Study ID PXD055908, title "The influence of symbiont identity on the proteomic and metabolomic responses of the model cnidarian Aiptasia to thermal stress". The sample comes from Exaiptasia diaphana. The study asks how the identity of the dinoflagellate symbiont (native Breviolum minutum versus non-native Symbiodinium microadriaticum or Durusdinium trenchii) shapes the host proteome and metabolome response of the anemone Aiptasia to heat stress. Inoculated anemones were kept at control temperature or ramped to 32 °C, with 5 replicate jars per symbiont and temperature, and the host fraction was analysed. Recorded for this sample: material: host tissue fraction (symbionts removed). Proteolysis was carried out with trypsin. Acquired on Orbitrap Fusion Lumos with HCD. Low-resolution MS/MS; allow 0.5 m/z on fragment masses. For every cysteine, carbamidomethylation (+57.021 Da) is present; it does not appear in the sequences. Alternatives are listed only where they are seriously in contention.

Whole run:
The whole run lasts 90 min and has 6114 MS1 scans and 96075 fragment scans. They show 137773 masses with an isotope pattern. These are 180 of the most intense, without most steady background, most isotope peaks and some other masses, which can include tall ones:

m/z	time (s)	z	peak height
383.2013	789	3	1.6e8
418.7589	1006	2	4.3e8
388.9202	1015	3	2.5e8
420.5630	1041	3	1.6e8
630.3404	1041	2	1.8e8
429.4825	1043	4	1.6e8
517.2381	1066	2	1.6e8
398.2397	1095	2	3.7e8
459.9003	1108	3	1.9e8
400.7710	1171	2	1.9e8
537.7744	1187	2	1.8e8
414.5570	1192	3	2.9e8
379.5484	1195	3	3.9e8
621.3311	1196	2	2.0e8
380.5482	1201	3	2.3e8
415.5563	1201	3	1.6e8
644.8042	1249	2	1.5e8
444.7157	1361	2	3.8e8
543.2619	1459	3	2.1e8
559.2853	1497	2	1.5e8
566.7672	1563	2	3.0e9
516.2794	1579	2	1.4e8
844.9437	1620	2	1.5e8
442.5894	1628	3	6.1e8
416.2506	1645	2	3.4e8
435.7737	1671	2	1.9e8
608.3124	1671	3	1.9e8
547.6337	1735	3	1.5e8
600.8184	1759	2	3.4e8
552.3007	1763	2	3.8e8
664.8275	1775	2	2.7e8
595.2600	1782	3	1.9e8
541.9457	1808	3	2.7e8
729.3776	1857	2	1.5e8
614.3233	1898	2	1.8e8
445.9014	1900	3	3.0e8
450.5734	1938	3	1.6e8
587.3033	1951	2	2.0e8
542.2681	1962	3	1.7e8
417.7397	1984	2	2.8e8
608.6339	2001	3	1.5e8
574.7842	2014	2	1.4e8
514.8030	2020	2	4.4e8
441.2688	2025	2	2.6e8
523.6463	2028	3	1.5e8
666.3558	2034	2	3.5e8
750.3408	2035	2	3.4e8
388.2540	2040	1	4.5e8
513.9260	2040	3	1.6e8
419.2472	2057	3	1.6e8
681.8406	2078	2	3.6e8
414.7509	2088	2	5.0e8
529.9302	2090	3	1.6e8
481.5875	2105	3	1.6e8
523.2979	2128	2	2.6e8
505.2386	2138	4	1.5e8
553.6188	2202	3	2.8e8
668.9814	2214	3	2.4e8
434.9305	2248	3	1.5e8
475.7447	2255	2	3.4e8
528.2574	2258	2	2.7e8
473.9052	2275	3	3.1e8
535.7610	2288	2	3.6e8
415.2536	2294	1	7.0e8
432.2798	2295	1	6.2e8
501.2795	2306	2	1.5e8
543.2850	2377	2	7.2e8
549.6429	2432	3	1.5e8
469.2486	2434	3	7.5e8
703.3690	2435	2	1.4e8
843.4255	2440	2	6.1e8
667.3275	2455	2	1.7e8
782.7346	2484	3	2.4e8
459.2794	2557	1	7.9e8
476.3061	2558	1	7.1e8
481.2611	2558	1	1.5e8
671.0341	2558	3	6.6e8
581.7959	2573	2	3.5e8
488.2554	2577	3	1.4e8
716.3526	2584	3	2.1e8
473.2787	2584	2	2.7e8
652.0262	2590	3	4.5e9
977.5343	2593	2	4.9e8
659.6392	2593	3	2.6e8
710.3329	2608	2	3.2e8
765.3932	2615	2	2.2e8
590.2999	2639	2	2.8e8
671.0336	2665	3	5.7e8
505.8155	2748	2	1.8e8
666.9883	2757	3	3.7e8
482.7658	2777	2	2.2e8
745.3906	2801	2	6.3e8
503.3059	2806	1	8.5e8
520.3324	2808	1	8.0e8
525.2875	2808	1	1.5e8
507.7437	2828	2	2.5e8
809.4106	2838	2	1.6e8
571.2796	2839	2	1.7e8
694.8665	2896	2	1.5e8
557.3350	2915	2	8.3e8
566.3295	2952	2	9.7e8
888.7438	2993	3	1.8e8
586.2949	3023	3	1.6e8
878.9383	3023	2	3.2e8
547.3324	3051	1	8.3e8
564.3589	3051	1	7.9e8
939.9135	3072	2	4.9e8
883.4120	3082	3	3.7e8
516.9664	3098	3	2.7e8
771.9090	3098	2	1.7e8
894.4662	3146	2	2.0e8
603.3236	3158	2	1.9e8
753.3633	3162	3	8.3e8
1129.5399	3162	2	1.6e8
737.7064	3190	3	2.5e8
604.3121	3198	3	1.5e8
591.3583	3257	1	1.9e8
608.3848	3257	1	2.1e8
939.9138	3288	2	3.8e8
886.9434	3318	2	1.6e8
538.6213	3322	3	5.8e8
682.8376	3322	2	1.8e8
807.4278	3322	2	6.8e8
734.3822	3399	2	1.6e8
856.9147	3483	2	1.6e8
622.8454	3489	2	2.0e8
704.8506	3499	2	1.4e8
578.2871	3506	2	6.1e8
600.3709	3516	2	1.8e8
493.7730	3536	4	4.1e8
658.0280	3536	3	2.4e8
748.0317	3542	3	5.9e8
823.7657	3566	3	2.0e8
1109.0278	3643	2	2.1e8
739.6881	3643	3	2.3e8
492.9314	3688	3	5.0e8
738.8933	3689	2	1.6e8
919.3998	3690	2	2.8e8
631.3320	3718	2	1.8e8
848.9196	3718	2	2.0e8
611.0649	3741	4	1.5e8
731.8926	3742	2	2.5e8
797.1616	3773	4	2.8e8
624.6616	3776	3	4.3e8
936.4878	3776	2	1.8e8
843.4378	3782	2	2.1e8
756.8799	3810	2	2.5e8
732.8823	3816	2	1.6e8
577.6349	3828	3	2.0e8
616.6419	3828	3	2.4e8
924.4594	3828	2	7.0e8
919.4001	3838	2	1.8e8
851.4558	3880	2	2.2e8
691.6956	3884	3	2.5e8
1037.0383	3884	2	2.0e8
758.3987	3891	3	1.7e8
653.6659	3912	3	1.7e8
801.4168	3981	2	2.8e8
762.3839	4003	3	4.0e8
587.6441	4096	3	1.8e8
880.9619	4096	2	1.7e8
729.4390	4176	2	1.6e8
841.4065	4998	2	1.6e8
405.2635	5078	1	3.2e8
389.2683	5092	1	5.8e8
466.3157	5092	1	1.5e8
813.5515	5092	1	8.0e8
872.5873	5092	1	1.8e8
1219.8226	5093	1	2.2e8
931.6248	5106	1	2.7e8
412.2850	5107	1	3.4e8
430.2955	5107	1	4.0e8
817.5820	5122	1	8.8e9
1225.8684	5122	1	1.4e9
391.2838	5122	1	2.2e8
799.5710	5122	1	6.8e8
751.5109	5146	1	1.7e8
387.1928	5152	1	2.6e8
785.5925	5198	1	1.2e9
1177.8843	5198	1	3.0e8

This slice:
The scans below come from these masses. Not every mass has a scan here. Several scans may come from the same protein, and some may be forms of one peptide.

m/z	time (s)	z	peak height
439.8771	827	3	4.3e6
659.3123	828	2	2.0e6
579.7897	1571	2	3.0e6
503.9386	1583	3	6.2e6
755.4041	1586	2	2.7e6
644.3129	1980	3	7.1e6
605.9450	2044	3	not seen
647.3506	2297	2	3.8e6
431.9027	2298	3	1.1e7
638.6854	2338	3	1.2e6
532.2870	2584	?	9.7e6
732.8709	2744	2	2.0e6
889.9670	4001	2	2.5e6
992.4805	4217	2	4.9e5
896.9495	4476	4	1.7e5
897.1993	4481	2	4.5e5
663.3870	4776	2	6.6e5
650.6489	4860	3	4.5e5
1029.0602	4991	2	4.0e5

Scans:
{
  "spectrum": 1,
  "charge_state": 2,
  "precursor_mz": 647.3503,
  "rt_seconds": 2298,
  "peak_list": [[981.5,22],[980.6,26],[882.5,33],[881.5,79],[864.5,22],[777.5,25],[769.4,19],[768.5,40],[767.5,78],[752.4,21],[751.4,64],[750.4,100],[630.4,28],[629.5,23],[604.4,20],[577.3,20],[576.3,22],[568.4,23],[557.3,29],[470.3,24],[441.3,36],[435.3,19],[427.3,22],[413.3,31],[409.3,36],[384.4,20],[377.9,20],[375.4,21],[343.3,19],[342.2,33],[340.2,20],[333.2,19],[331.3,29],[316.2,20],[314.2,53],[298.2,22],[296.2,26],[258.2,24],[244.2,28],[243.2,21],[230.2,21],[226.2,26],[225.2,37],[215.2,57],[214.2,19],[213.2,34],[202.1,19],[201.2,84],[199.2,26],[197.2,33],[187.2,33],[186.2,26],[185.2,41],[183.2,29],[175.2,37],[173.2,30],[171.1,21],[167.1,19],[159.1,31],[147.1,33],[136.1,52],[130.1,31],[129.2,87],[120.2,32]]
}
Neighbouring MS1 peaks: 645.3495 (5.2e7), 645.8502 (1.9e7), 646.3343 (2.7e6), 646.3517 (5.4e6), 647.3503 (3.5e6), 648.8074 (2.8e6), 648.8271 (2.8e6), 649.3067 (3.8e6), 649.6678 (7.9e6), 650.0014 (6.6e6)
First choice: EALVNPISHWK
Reliability: 99%
Could also be: none close
Source protein: Metalloendopeptidase (A0A913X823)
Assignments:
  129.2 y1-H2O
  147.1 y1
  159.1 Imm-W
  173.2 a2
  183.2 b2-H2O
  201.2 b2
  296.2 b3-H2O
  314.2 b3
  316.2 y2-NH3
  333.2 y2
  384.4 y6 2+
  413.3 b4
  441.3 y7 2+
  470.3 y3
  557.3 y4
  767.5 y6
  768.5 y6 isotope
  864.5 y7-NH3
  881.5 y7
  882.5 y7 isotope
  980.6 y8

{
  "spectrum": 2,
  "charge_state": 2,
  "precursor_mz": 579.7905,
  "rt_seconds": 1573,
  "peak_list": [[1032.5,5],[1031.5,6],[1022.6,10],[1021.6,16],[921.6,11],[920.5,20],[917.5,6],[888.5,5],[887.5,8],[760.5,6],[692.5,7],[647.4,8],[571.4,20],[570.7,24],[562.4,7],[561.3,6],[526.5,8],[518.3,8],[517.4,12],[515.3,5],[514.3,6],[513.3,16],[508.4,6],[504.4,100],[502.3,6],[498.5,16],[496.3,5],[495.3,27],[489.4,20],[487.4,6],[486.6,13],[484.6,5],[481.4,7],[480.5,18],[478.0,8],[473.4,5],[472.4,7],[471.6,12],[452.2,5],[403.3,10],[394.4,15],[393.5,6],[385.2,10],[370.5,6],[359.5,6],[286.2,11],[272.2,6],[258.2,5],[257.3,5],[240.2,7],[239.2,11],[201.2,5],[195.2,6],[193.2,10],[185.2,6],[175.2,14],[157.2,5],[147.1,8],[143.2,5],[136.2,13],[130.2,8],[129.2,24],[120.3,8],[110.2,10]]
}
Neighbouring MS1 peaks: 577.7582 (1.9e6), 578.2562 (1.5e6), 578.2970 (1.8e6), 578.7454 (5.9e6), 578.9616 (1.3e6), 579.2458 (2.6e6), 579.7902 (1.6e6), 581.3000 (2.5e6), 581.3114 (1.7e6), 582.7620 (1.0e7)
First choice: HTCIEFVPR
Reliability: 99%
Could also be: none close
Source protein: Metalloendopeptidase (A0A913X823)
Assignments:
  120.3 Imm-F
  157.2 y1-H2O
  175.2 y1
  239.2 b2
  272.2 y2
  570.7 parent-H2O 2+
  647.4 y5
  887.5 b7
  888.5 b7 isotope
  920.5 y7
  921.6 y7 isotope
  1021.6 y8
  1022.6 y8 isotope

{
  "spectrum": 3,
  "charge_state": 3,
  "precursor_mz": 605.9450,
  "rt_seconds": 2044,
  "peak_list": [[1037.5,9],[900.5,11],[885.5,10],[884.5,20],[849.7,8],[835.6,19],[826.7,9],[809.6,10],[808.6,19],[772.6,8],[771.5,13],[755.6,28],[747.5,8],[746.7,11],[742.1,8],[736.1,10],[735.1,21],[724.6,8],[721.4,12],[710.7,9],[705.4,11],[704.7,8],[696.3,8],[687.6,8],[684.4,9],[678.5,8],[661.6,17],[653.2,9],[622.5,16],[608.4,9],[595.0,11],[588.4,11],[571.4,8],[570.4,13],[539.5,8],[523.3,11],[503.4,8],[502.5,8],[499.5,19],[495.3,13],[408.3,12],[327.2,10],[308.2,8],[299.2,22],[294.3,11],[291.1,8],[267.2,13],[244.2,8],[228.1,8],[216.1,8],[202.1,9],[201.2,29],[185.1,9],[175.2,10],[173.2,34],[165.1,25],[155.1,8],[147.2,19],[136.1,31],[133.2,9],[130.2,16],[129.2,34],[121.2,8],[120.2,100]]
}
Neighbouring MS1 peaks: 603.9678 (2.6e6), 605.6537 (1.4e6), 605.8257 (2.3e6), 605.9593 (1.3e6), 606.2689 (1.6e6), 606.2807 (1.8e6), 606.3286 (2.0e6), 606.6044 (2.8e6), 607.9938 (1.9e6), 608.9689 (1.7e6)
First choice: AEFFDENNKVVDCTK
Reliability: 99%
Could also be: none close
Source protein: Uncharacterized protein (A0A913YEL6)
Assignments:
  120.2 Imm-F
  129.2 y1-H2O
  147.2 y1
  173.2 a2
  201.2 b2
  408.3 y3
  495.3 b4
  523.3 y4
  622.5 y5
  661.6 y11 2+
  704.7 b12 2+
  721.4 y6
  735.1 y12 2+
  808.6 y13 2+
  835.6 b14 2+
  849.7 y7

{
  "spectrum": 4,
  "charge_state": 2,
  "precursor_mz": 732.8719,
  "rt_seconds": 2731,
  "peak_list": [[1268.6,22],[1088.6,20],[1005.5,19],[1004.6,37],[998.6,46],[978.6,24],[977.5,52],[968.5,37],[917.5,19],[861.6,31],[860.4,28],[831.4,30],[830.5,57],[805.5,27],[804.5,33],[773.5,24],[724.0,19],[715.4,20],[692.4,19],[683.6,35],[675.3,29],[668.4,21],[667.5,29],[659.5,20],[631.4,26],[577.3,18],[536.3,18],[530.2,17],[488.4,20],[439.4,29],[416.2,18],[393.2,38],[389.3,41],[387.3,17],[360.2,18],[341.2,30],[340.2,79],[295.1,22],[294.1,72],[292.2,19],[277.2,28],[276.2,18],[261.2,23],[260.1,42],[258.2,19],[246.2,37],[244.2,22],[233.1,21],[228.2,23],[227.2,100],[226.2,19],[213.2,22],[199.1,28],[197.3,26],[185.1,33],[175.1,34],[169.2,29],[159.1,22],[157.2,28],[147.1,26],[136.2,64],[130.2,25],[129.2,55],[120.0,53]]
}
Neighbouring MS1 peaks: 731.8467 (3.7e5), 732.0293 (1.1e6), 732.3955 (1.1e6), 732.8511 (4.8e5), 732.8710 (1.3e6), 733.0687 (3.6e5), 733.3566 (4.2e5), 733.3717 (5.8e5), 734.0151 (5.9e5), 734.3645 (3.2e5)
First choice: VPYQFGPVSDEVK
Reliability: 99%
Could also be: none close
Source protein: Metalloendopeptidase (A0A913X823)
Assignments:
  120.0 Imm-F
  129.2 y1-H2O
  136.2 Imm-Y
  147.1 y1
  169.2 a2
  197.3 b2
  246.2 y2
  360.2 b3
  387.3 y7 2+
  488.4 b4
  577.3 y5
  675.3 b6-NH3
  683.6 y12 2+
  692.4 b6
  724.0 parent-H2O 2+
  773.5 y7
  830.5 y8
  831.4 y8 isotope
  977.5 y9
  978.6 y9 isotope
  1088.6 y10-NH3
  1268.6 y11

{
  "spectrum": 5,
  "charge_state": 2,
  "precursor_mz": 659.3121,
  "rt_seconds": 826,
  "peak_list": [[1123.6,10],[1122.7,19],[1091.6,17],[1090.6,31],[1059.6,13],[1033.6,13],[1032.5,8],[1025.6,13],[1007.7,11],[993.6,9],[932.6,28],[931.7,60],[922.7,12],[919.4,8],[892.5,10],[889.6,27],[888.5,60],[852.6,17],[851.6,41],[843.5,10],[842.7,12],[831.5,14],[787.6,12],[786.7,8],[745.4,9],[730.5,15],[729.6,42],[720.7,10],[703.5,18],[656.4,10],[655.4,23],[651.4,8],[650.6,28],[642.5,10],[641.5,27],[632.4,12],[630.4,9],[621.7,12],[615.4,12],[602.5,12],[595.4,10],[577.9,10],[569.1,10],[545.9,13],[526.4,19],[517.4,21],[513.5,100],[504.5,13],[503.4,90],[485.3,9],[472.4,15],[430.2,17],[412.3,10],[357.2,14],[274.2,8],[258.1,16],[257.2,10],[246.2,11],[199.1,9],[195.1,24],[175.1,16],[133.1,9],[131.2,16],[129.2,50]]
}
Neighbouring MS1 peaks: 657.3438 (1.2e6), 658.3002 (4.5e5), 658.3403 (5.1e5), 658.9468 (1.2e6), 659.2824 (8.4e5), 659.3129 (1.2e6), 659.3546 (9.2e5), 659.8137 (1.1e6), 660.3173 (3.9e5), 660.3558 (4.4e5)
First choice: YEHGQADTLGAR
Reliability: 99%
Could also be: none close
Source protein: Metalloendopeptidase (A0A913X823)
Assignments:
  175.1 y1
  246.2 y2
  412.3 b3-H2O
  430.2 b3
  513.5 y10 2+
  517.4 y5
  577.9 y11 2+
  615.4 y6-NH3 or b5
  632.4 y6
  650.6 parent-H2O 2+
  703.5 y7
  831.5 y8
  888.5 y9
  889.6 y9 isotope
  1025.6 y10

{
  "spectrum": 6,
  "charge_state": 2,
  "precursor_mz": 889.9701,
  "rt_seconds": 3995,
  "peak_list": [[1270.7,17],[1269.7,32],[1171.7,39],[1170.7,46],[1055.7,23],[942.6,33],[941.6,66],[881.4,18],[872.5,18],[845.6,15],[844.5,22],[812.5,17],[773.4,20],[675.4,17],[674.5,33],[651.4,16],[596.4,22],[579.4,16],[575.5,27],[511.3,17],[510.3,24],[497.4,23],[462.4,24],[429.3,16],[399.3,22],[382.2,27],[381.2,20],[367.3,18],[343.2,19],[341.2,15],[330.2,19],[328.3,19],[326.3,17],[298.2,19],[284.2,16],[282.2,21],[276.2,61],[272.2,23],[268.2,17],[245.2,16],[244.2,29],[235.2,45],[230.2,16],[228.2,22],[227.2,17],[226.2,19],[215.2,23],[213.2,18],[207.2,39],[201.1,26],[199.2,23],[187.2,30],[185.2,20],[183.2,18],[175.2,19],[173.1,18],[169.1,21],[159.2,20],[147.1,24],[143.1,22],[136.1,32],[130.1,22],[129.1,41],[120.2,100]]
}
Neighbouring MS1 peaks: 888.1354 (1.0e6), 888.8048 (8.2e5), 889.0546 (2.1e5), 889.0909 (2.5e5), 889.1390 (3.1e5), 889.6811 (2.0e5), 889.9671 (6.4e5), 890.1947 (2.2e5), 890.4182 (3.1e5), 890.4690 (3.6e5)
First choice: SFFQVDNPAVVLDTVK
Reliability: 99%
Could also be: none close
Source protein: alpha-mannosidase (A0A913XGX4)
Assignments:
  120.2 Imm-F
  129.1 y1-H2O
  147.1 y1
  207.2 a2
  228.2 y2-H2O
  235.2 b2
  382.2 b3
  462.4 y4
  510.3 b4
  575.5 y5
  674.5 y6
  675.4 y6 isotope
  844.5 y8
  845.6 y8 isotope
  941.6 y9
  942.6 y9 isotope
  1055.7 y10
  1170.7 y11
  1171.7 y11 isotope
  1269.7 y12
  1270.7 y12 isotope

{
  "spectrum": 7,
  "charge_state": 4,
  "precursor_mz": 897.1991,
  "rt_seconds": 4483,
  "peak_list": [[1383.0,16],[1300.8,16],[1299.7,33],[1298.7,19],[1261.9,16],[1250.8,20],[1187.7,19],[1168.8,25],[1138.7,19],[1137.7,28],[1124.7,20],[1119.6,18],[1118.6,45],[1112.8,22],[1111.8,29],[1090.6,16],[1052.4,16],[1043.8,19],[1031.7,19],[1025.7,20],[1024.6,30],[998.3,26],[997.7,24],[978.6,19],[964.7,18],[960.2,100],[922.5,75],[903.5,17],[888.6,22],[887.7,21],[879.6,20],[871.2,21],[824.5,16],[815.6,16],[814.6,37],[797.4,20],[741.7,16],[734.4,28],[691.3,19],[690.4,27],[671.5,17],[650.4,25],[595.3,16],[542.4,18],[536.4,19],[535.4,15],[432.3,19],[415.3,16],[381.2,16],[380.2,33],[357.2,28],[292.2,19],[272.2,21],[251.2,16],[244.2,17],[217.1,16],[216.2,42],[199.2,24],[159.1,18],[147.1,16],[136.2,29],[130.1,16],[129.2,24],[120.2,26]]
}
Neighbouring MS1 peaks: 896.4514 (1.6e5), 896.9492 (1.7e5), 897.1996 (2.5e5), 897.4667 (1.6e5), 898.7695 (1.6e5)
First choice: TNTDYIIGADSVLHESDDLFQLIESHEGKPLK via the M+1 peak
Reliability: 98%
Could also be: none close
Source protein: PDZ GRASP-type domain-containing protein (A0A913WS08)
Assignments:
  120.2 Imm-F
  129.2 y1-H2O
  136.2 Imm-Y
  147.1 y1
  199.2 b2-NH3
  216.2 b2
  357.2 y3
  415.3 b4-NH3
  432.3 b4
  542.4 y5
  595.3 b5
  671.5 y6
  741.7 y19 3+
  879.6 y23 3+
  922.5 y25 3+
  960.2 y26 3+
  978.6 y17 2+
  997.7 y27 3+
  1024.6 y9
  1025.7 y9 isotope
  1090.6 y29 3+
  1111.8 y19 2+
  1137.7 y10
  1138.7 y10 isotope
  1250.8 y11
  1383.0 y25 2+

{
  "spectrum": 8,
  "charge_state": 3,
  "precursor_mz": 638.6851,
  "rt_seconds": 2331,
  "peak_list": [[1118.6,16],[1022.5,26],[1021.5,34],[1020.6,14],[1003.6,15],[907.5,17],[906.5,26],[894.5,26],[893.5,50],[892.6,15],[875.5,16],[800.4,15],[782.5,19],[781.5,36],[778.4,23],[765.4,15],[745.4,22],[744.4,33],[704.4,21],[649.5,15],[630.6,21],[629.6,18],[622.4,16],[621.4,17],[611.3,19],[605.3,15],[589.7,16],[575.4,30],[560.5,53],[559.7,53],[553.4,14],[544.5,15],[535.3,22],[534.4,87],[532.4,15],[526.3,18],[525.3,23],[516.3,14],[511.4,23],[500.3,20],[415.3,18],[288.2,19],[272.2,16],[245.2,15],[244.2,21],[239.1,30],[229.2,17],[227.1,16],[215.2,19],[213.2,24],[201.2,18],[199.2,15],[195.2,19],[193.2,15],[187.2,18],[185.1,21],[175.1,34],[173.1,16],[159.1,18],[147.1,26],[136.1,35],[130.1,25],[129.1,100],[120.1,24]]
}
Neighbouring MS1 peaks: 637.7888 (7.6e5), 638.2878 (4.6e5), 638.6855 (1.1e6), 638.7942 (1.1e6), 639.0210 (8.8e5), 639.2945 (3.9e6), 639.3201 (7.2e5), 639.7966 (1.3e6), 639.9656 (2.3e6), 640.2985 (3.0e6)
First choice: THLSNIDIQQVNKLYK
Reliability: 90%
Could also be: none close
Source protein: Metalloendopeptidase (A0A913X823)
Assignments:
  120.1 b2 2+
  129.1 y1-H2O
  136.1 Imm-Y
  147.1 y1
  239.1 b2
  525.3 a5
  534.4 y4-NH3
  553.4 b5 or y14-H2O 3+
  559.7 y14 3+
  605.3 y15 3+
  781.5 b7
  782.5 b7 isotope
  875.5 y7-NH3 or b15-H2O 2+
  892.6 y7
  1003.6 y8-NH3
  1020.6 y8

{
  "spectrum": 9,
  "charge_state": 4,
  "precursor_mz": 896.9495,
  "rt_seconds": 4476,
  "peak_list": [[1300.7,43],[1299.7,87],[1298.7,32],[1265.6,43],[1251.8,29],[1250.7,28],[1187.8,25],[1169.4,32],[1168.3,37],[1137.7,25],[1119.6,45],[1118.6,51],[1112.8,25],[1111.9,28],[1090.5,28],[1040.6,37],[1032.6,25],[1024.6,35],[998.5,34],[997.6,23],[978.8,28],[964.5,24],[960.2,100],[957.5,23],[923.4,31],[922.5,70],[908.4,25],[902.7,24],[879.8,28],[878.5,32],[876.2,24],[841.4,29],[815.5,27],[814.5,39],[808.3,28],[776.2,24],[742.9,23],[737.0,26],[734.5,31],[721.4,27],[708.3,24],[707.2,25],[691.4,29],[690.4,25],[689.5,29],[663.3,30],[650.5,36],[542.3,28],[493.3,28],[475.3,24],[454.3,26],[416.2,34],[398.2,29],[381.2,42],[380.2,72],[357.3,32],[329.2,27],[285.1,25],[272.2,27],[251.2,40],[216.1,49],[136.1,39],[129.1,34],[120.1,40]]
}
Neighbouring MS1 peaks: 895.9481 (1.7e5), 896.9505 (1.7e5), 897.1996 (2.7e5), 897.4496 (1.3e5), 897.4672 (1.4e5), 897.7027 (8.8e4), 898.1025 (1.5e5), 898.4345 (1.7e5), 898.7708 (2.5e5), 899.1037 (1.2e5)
First choice: TNTDYIIGADSVLHESDDLFQLIESHEGKPLK
Reliability: 99%
Could also be: none close
Source protein: PDZ GRASP-type domain-containing protein (A0A913WS08)
Assignments:
  120.1 Imm-F
  129.1 y1-H2O
  136.1 Imm-Y
  216.1 b2
  357.3 y3
  542.3 y5
  691.4 b6-NH3
  808.3 y7
  841.4 y22 3+
  878.5 b8
  879.8 y23 3+
  922.5 y25 3+
  960.2 y26 3+
  978.8 y17 2+
  997.6 y27 3+
  1024.6 y9
  1090.5 y29 3+
  1111.9 y19 2+
  1137.7 y10
  1168.3 y20 2+ or b21 2+
  1250.7 y11 or b12

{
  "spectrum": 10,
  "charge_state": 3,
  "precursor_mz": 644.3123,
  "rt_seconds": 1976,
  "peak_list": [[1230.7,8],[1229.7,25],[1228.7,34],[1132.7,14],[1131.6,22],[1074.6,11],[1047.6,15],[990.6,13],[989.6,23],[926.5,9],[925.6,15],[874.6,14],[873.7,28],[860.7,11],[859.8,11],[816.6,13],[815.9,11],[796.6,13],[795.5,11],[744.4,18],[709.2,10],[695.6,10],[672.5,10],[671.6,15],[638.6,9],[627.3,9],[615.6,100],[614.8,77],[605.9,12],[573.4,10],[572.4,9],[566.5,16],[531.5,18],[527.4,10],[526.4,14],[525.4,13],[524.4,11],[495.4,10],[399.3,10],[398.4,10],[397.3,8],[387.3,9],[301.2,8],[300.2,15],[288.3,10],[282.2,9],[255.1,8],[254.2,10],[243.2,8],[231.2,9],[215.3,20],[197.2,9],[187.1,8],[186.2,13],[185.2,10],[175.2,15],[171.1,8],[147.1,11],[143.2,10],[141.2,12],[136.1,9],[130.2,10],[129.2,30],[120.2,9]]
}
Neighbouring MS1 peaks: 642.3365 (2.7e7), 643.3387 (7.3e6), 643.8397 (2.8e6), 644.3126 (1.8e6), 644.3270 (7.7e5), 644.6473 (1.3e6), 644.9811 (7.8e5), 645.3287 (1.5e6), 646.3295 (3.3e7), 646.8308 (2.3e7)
First choice: GAGSSTEIPGGGSEGYHVLR
Reliability: 99%
Could also be: none close
Source protein: PDZ GRASP-type domain-containing protein (A0A913WS08)
Assignments:
  129.2 b2
  136.1 Imm-Y
  175.2 y1
  186.2 b3
  288.3 y2
  387.3 y3
  524.4 y4
  566.5 y11 2+
  572.4 b7-H2O
  614.8 y12 2+
  638.6 parent-H2O 3+
  671.6 y13 2+
  695.6 b16-H2O 2+
  744.4 y6
  873.7 y17 2+ or y7
  1074.6 y10
  1131.6 y11
  1132.7 y11 isotope
  1228.7 y12
  1229.7 y12 isotope

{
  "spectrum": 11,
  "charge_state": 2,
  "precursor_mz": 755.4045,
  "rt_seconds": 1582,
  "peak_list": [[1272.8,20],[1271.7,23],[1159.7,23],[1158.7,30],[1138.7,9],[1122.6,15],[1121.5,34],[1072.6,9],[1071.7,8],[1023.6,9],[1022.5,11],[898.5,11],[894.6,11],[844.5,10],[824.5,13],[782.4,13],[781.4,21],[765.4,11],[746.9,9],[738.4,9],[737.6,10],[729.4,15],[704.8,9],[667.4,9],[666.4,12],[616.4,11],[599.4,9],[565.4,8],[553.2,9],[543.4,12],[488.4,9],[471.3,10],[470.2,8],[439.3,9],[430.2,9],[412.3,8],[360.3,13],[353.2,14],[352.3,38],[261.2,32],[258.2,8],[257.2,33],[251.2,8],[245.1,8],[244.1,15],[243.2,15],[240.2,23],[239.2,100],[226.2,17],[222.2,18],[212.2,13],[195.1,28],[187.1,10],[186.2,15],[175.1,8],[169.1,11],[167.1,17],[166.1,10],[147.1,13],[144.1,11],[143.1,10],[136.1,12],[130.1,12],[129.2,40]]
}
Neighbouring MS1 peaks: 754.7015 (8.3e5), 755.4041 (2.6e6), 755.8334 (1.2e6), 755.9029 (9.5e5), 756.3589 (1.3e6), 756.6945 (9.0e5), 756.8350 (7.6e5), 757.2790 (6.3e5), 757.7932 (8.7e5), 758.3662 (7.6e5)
Against scan 8, the neutral mass is about 404.24 Da lighter. The peaks in common include that scan's b2, b7 and y1. Moved by the same mass: scan 8's y7 to 488.4 (y4 here), y8 to 616.4 (y5 here).
First choice: THLSNIDIQQVNK
Reliability: 99%
Could also be: none close
Source protein: Metalloendopeptidase (A0A913X823)
Assignments:
  129.2 y1-H2O
  147.1 y1
  239.2 b2
  243.2 y2-H2O
  244.1 y2-NH3
  261.2 y2
  352.3 b3
  360.3 y3
  439.3 b4
  471.3 y4-NH3
  488.4 y4
  553.2 b5
  616.4 y5
  666.4 b6
  729.4 y6
  781.4 b7
  782.4 b7 isotope
  844.5 y7
  894.6 b8
  1022.5 b9
  1071.7 y9
  1158.7 y10
  1159.7 y10 isotope
  1271.7 y11
  1272.8 y11 isotope

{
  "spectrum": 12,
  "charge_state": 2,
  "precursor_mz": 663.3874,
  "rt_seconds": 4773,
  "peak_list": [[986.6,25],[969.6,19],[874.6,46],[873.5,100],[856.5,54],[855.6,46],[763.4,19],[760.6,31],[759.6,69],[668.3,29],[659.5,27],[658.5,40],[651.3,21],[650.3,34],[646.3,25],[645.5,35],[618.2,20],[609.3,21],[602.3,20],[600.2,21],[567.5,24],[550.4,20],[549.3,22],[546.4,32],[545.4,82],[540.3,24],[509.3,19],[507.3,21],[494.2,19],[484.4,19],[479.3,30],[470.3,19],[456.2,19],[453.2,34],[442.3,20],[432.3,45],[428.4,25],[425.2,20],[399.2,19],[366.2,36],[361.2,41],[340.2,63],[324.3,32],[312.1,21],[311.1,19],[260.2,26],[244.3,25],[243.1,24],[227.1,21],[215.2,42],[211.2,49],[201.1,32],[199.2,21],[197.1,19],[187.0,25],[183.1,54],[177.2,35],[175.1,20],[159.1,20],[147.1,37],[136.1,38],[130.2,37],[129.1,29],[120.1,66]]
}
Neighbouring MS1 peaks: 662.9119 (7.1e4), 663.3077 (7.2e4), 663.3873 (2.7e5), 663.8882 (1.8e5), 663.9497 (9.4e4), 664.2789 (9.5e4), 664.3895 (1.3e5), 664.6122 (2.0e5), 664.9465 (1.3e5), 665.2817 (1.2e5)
First choice: (-17.03)-QVELNTILATIK
Reliability: 99%
Could also be: none close
Source protein: Uncharacterized protein (A0A913Y843)
Assignments:
  129.1 y1-H2O
  147.1 y1
  183.1 a2
  211.2 b2
  260.2 y2
  312.1 a3
  340.2 b3
  361.2 y3
  425.2 a4
  432.3 y4
  453.2 b4
  545.4 y5
  546.4 y5 isotope
  549.3 b5-H2O
  650.3 b6-H2O
  658.5 y6
  668.3 b6
  759.6 y7
  760.6 y7 isotope
  763.4 b7-H2O
  873.5 y8
  874.6 y8 isotope
  986.6 y9

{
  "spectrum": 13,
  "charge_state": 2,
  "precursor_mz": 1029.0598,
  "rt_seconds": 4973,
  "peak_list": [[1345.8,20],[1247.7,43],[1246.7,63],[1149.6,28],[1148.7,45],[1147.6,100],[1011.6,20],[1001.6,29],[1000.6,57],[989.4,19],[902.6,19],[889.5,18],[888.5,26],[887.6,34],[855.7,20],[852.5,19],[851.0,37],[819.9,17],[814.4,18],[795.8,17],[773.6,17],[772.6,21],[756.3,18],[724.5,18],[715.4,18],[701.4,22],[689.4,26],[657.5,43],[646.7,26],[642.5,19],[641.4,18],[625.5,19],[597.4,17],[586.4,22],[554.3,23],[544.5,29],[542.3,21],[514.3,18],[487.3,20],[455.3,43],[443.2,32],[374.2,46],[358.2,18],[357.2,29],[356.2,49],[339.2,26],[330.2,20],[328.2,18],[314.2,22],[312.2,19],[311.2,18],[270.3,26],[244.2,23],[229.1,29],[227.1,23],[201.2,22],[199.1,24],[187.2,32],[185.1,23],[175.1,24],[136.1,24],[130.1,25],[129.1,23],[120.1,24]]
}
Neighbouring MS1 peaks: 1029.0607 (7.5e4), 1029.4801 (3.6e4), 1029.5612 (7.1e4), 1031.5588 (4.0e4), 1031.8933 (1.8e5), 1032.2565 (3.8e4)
First choice: LGVSPEEVVFLDDLGINLK
Reliability: 99%
Could also be: none close
Source protein: Aminoglycoside phosphotransferase domain-containing protein (A0A913WV03)
Assignments:
  120.1 Imm-F
  129.1 y1-H2O
  130.1 y1-NH3
  270.3 b3
  339.2 b4-H2O
  356.2 y3-H2O
  374.2 y3
  487.3 y4
  544.5 y5
  657.5 y6
  772.6 y7
  851.0 y15 2+
  887.6 y8
  1000.6 y9
  1001.6 y9 isotope
  1147.6 y10
  1148.7 y10 isotope
  1246.7 y11
  1247.7 y11 isotope
  1345.8 y12

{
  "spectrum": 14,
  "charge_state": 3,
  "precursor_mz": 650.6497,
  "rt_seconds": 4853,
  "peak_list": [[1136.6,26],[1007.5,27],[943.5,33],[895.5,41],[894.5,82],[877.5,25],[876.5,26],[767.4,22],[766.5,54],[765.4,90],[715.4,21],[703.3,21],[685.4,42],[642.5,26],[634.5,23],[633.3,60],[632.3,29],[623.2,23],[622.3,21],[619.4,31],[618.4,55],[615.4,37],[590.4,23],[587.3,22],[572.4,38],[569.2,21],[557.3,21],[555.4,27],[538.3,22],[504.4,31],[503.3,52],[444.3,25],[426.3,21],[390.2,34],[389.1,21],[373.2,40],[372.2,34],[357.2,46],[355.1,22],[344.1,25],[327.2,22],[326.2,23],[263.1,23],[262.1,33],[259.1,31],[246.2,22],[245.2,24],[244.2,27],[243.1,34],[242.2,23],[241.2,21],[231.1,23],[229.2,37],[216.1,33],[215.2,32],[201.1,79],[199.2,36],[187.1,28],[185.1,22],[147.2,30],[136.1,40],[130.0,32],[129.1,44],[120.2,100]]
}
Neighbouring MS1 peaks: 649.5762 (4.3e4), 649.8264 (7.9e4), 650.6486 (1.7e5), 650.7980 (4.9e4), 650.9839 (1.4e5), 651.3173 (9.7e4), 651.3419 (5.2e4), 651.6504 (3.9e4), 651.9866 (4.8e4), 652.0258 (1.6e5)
First choice: DLQSQIEEIEFDLQDK
Reliability: 99%
Could also be: none close
Source protein: Uncharacterized protein (A0A913YMP8)
Assignments:
  120.2 Imm-F
  129.1 y1-H2O
  147.2 y1
  201.1 a2
  229.2 b2
  262.1 y2
  357.2 b3
  390.2 y3
  426.3 b4-H2O
  444.3 b4
  503.3 y4
  555.4 b5-NH3
  569.2 y9 2+
  572.4 b5
  618.4 y5
  633.3 y10 2+
  685.4 b6
  715.4 b12-H2O 2+
  765.4 y6
  766.5 y6 isotope
  876.5 y7-H2O
  894.5 y7
  895.5 y7 isotope
  943.5 b8
  1007.5 y8
  1136.6 y9

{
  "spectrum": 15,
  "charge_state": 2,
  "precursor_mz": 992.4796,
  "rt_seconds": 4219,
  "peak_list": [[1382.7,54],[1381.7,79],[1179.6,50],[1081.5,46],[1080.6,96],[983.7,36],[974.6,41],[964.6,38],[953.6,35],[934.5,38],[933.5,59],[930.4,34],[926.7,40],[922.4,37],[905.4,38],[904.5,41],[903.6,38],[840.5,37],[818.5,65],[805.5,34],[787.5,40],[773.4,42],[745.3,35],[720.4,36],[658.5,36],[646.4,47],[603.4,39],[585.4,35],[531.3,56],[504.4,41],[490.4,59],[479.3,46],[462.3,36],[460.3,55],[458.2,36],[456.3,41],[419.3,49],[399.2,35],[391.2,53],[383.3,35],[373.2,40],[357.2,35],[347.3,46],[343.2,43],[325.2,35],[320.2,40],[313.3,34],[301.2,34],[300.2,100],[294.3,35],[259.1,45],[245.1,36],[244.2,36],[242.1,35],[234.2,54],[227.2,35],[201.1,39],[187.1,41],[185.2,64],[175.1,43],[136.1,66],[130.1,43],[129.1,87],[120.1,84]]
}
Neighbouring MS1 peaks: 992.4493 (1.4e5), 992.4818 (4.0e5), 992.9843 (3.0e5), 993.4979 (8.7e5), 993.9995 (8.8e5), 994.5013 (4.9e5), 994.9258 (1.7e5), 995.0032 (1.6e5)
First choice: IADFGVSDVFDGDDALLSK
Reliability: 99%
Could also be: none close
Source protein: calcium/calmodulin-dependent protein kinase (A0A913Y870)
Assignments:
  120.1 Imm-F
  129.1 y1-H2O
  185.2 b2
  234.2 y2
  300.2 b3
  347.3 y3
  460.3 y4
  504.4 b5
  531.3 y5
  585.4 b6-H2O
  603.4 b6
  646.4 y6
  805.5 b8
  818.5 y8
  904.5 b9
  933.5 y9
  934.5 y9 isotope
  983.7 parent-H2O 2+
  1080.6 y10
  1081.5 y10 isotope
  1179.6 y11
  1381.7 y13
  1382.7 y13 isotope

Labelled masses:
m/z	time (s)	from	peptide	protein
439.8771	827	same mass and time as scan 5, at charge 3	YEHGQADTLGAR	Metalloendopeptidase (A0A913X823)
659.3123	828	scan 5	YEHGQADTLGAR	Metalloendopeptidase (A0A913X823)
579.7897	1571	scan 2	HTCIEFVPR	Metalloendopeptidase (A0A913X823)
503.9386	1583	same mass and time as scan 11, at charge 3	THLSNIDIQQVNK	Metalloendopeptidase (A0A913X823)
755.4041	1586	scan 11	THLSNIDIQQVNK	Metalloendopeptidase (A0A913X823)
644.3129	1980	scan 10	GAGSSTEIPGGGSEGYHVLR	PDZ GRASP-type domain-containing protein (A0A913WS08)
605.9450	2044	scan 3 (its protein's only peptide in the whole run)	AEFFDENNKVVDCTK	Uncharacterized protein (A0A913YEL6) (rests on one peptide)
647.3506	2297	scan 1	EALVNPISHWK	Metalloendopeptidase (A0A913X823)
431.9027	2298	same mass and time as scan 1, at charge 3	EALVNPISHWK	Metalloendopeptidase (A0A913X823)
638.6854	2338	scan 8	THLSNIDIQQVNKLYK	Metalloendopeptidase (A0A913X823)
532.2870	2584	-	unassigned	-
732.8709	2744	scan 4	VPYQFGPVSDEVK	Metalloendopeptidase (A0A913X823)
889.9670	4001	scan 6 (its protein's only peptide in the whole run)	SFFQVDNPAVVLDTVK	alpha-mannosidase (A0A913XGX4) (rests on one peptide)
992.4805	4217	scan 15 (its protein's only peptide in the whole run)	IADFGVSDVFDGDDALLSK	calcium/calmodulin-dependent protein kinase (A0A913Y870) (rests on one peptide)
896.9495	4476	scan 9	TNTDYIIGADSVLHESDDLFQLIESHEGKPLK	PDZ GRASP-type domain-containing protein (A0A913WS08)
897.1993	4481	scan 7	TNTDYIIGADSVLHESDDLFQLIESHEGKPLK via the M+1 peak	PDZ GRASP-type domain-containing protein (A0A913WS08)
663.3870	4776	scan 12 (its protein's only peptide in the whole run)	(-17.03)-QVELNTILATIK	Uncharacterized protein (A0A913Y843) (rests on one peptide)
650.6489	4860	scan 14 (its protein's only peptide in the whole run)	DLQSQIEEIEFDLQDK	Uncharacterized protein (A0A913YMP8) (rests on one peptide)
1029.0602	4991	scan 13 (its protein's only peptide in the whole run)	LGVSPEEVVFLDDLGINLK	Aminoglycoside phosphotransferase domain-containing protein (A0A913WV03) (rests on one peptide)

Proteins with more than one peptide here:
- Scans 1, 2, 4, 5, 8 and 11: 6 peptides of Metalloendopeptidase (A0A913X823). These scans cover residues 39-49, 53-65, 78-86, 167-178 and 213-228 of its 280 residues.
- Scans 7, 9 and 10: 2 peptides of PDZ GRASP-type domain-containing protein (A0A913WS08). These scans cover residues 2-21 and 131-162 of its 476 residues.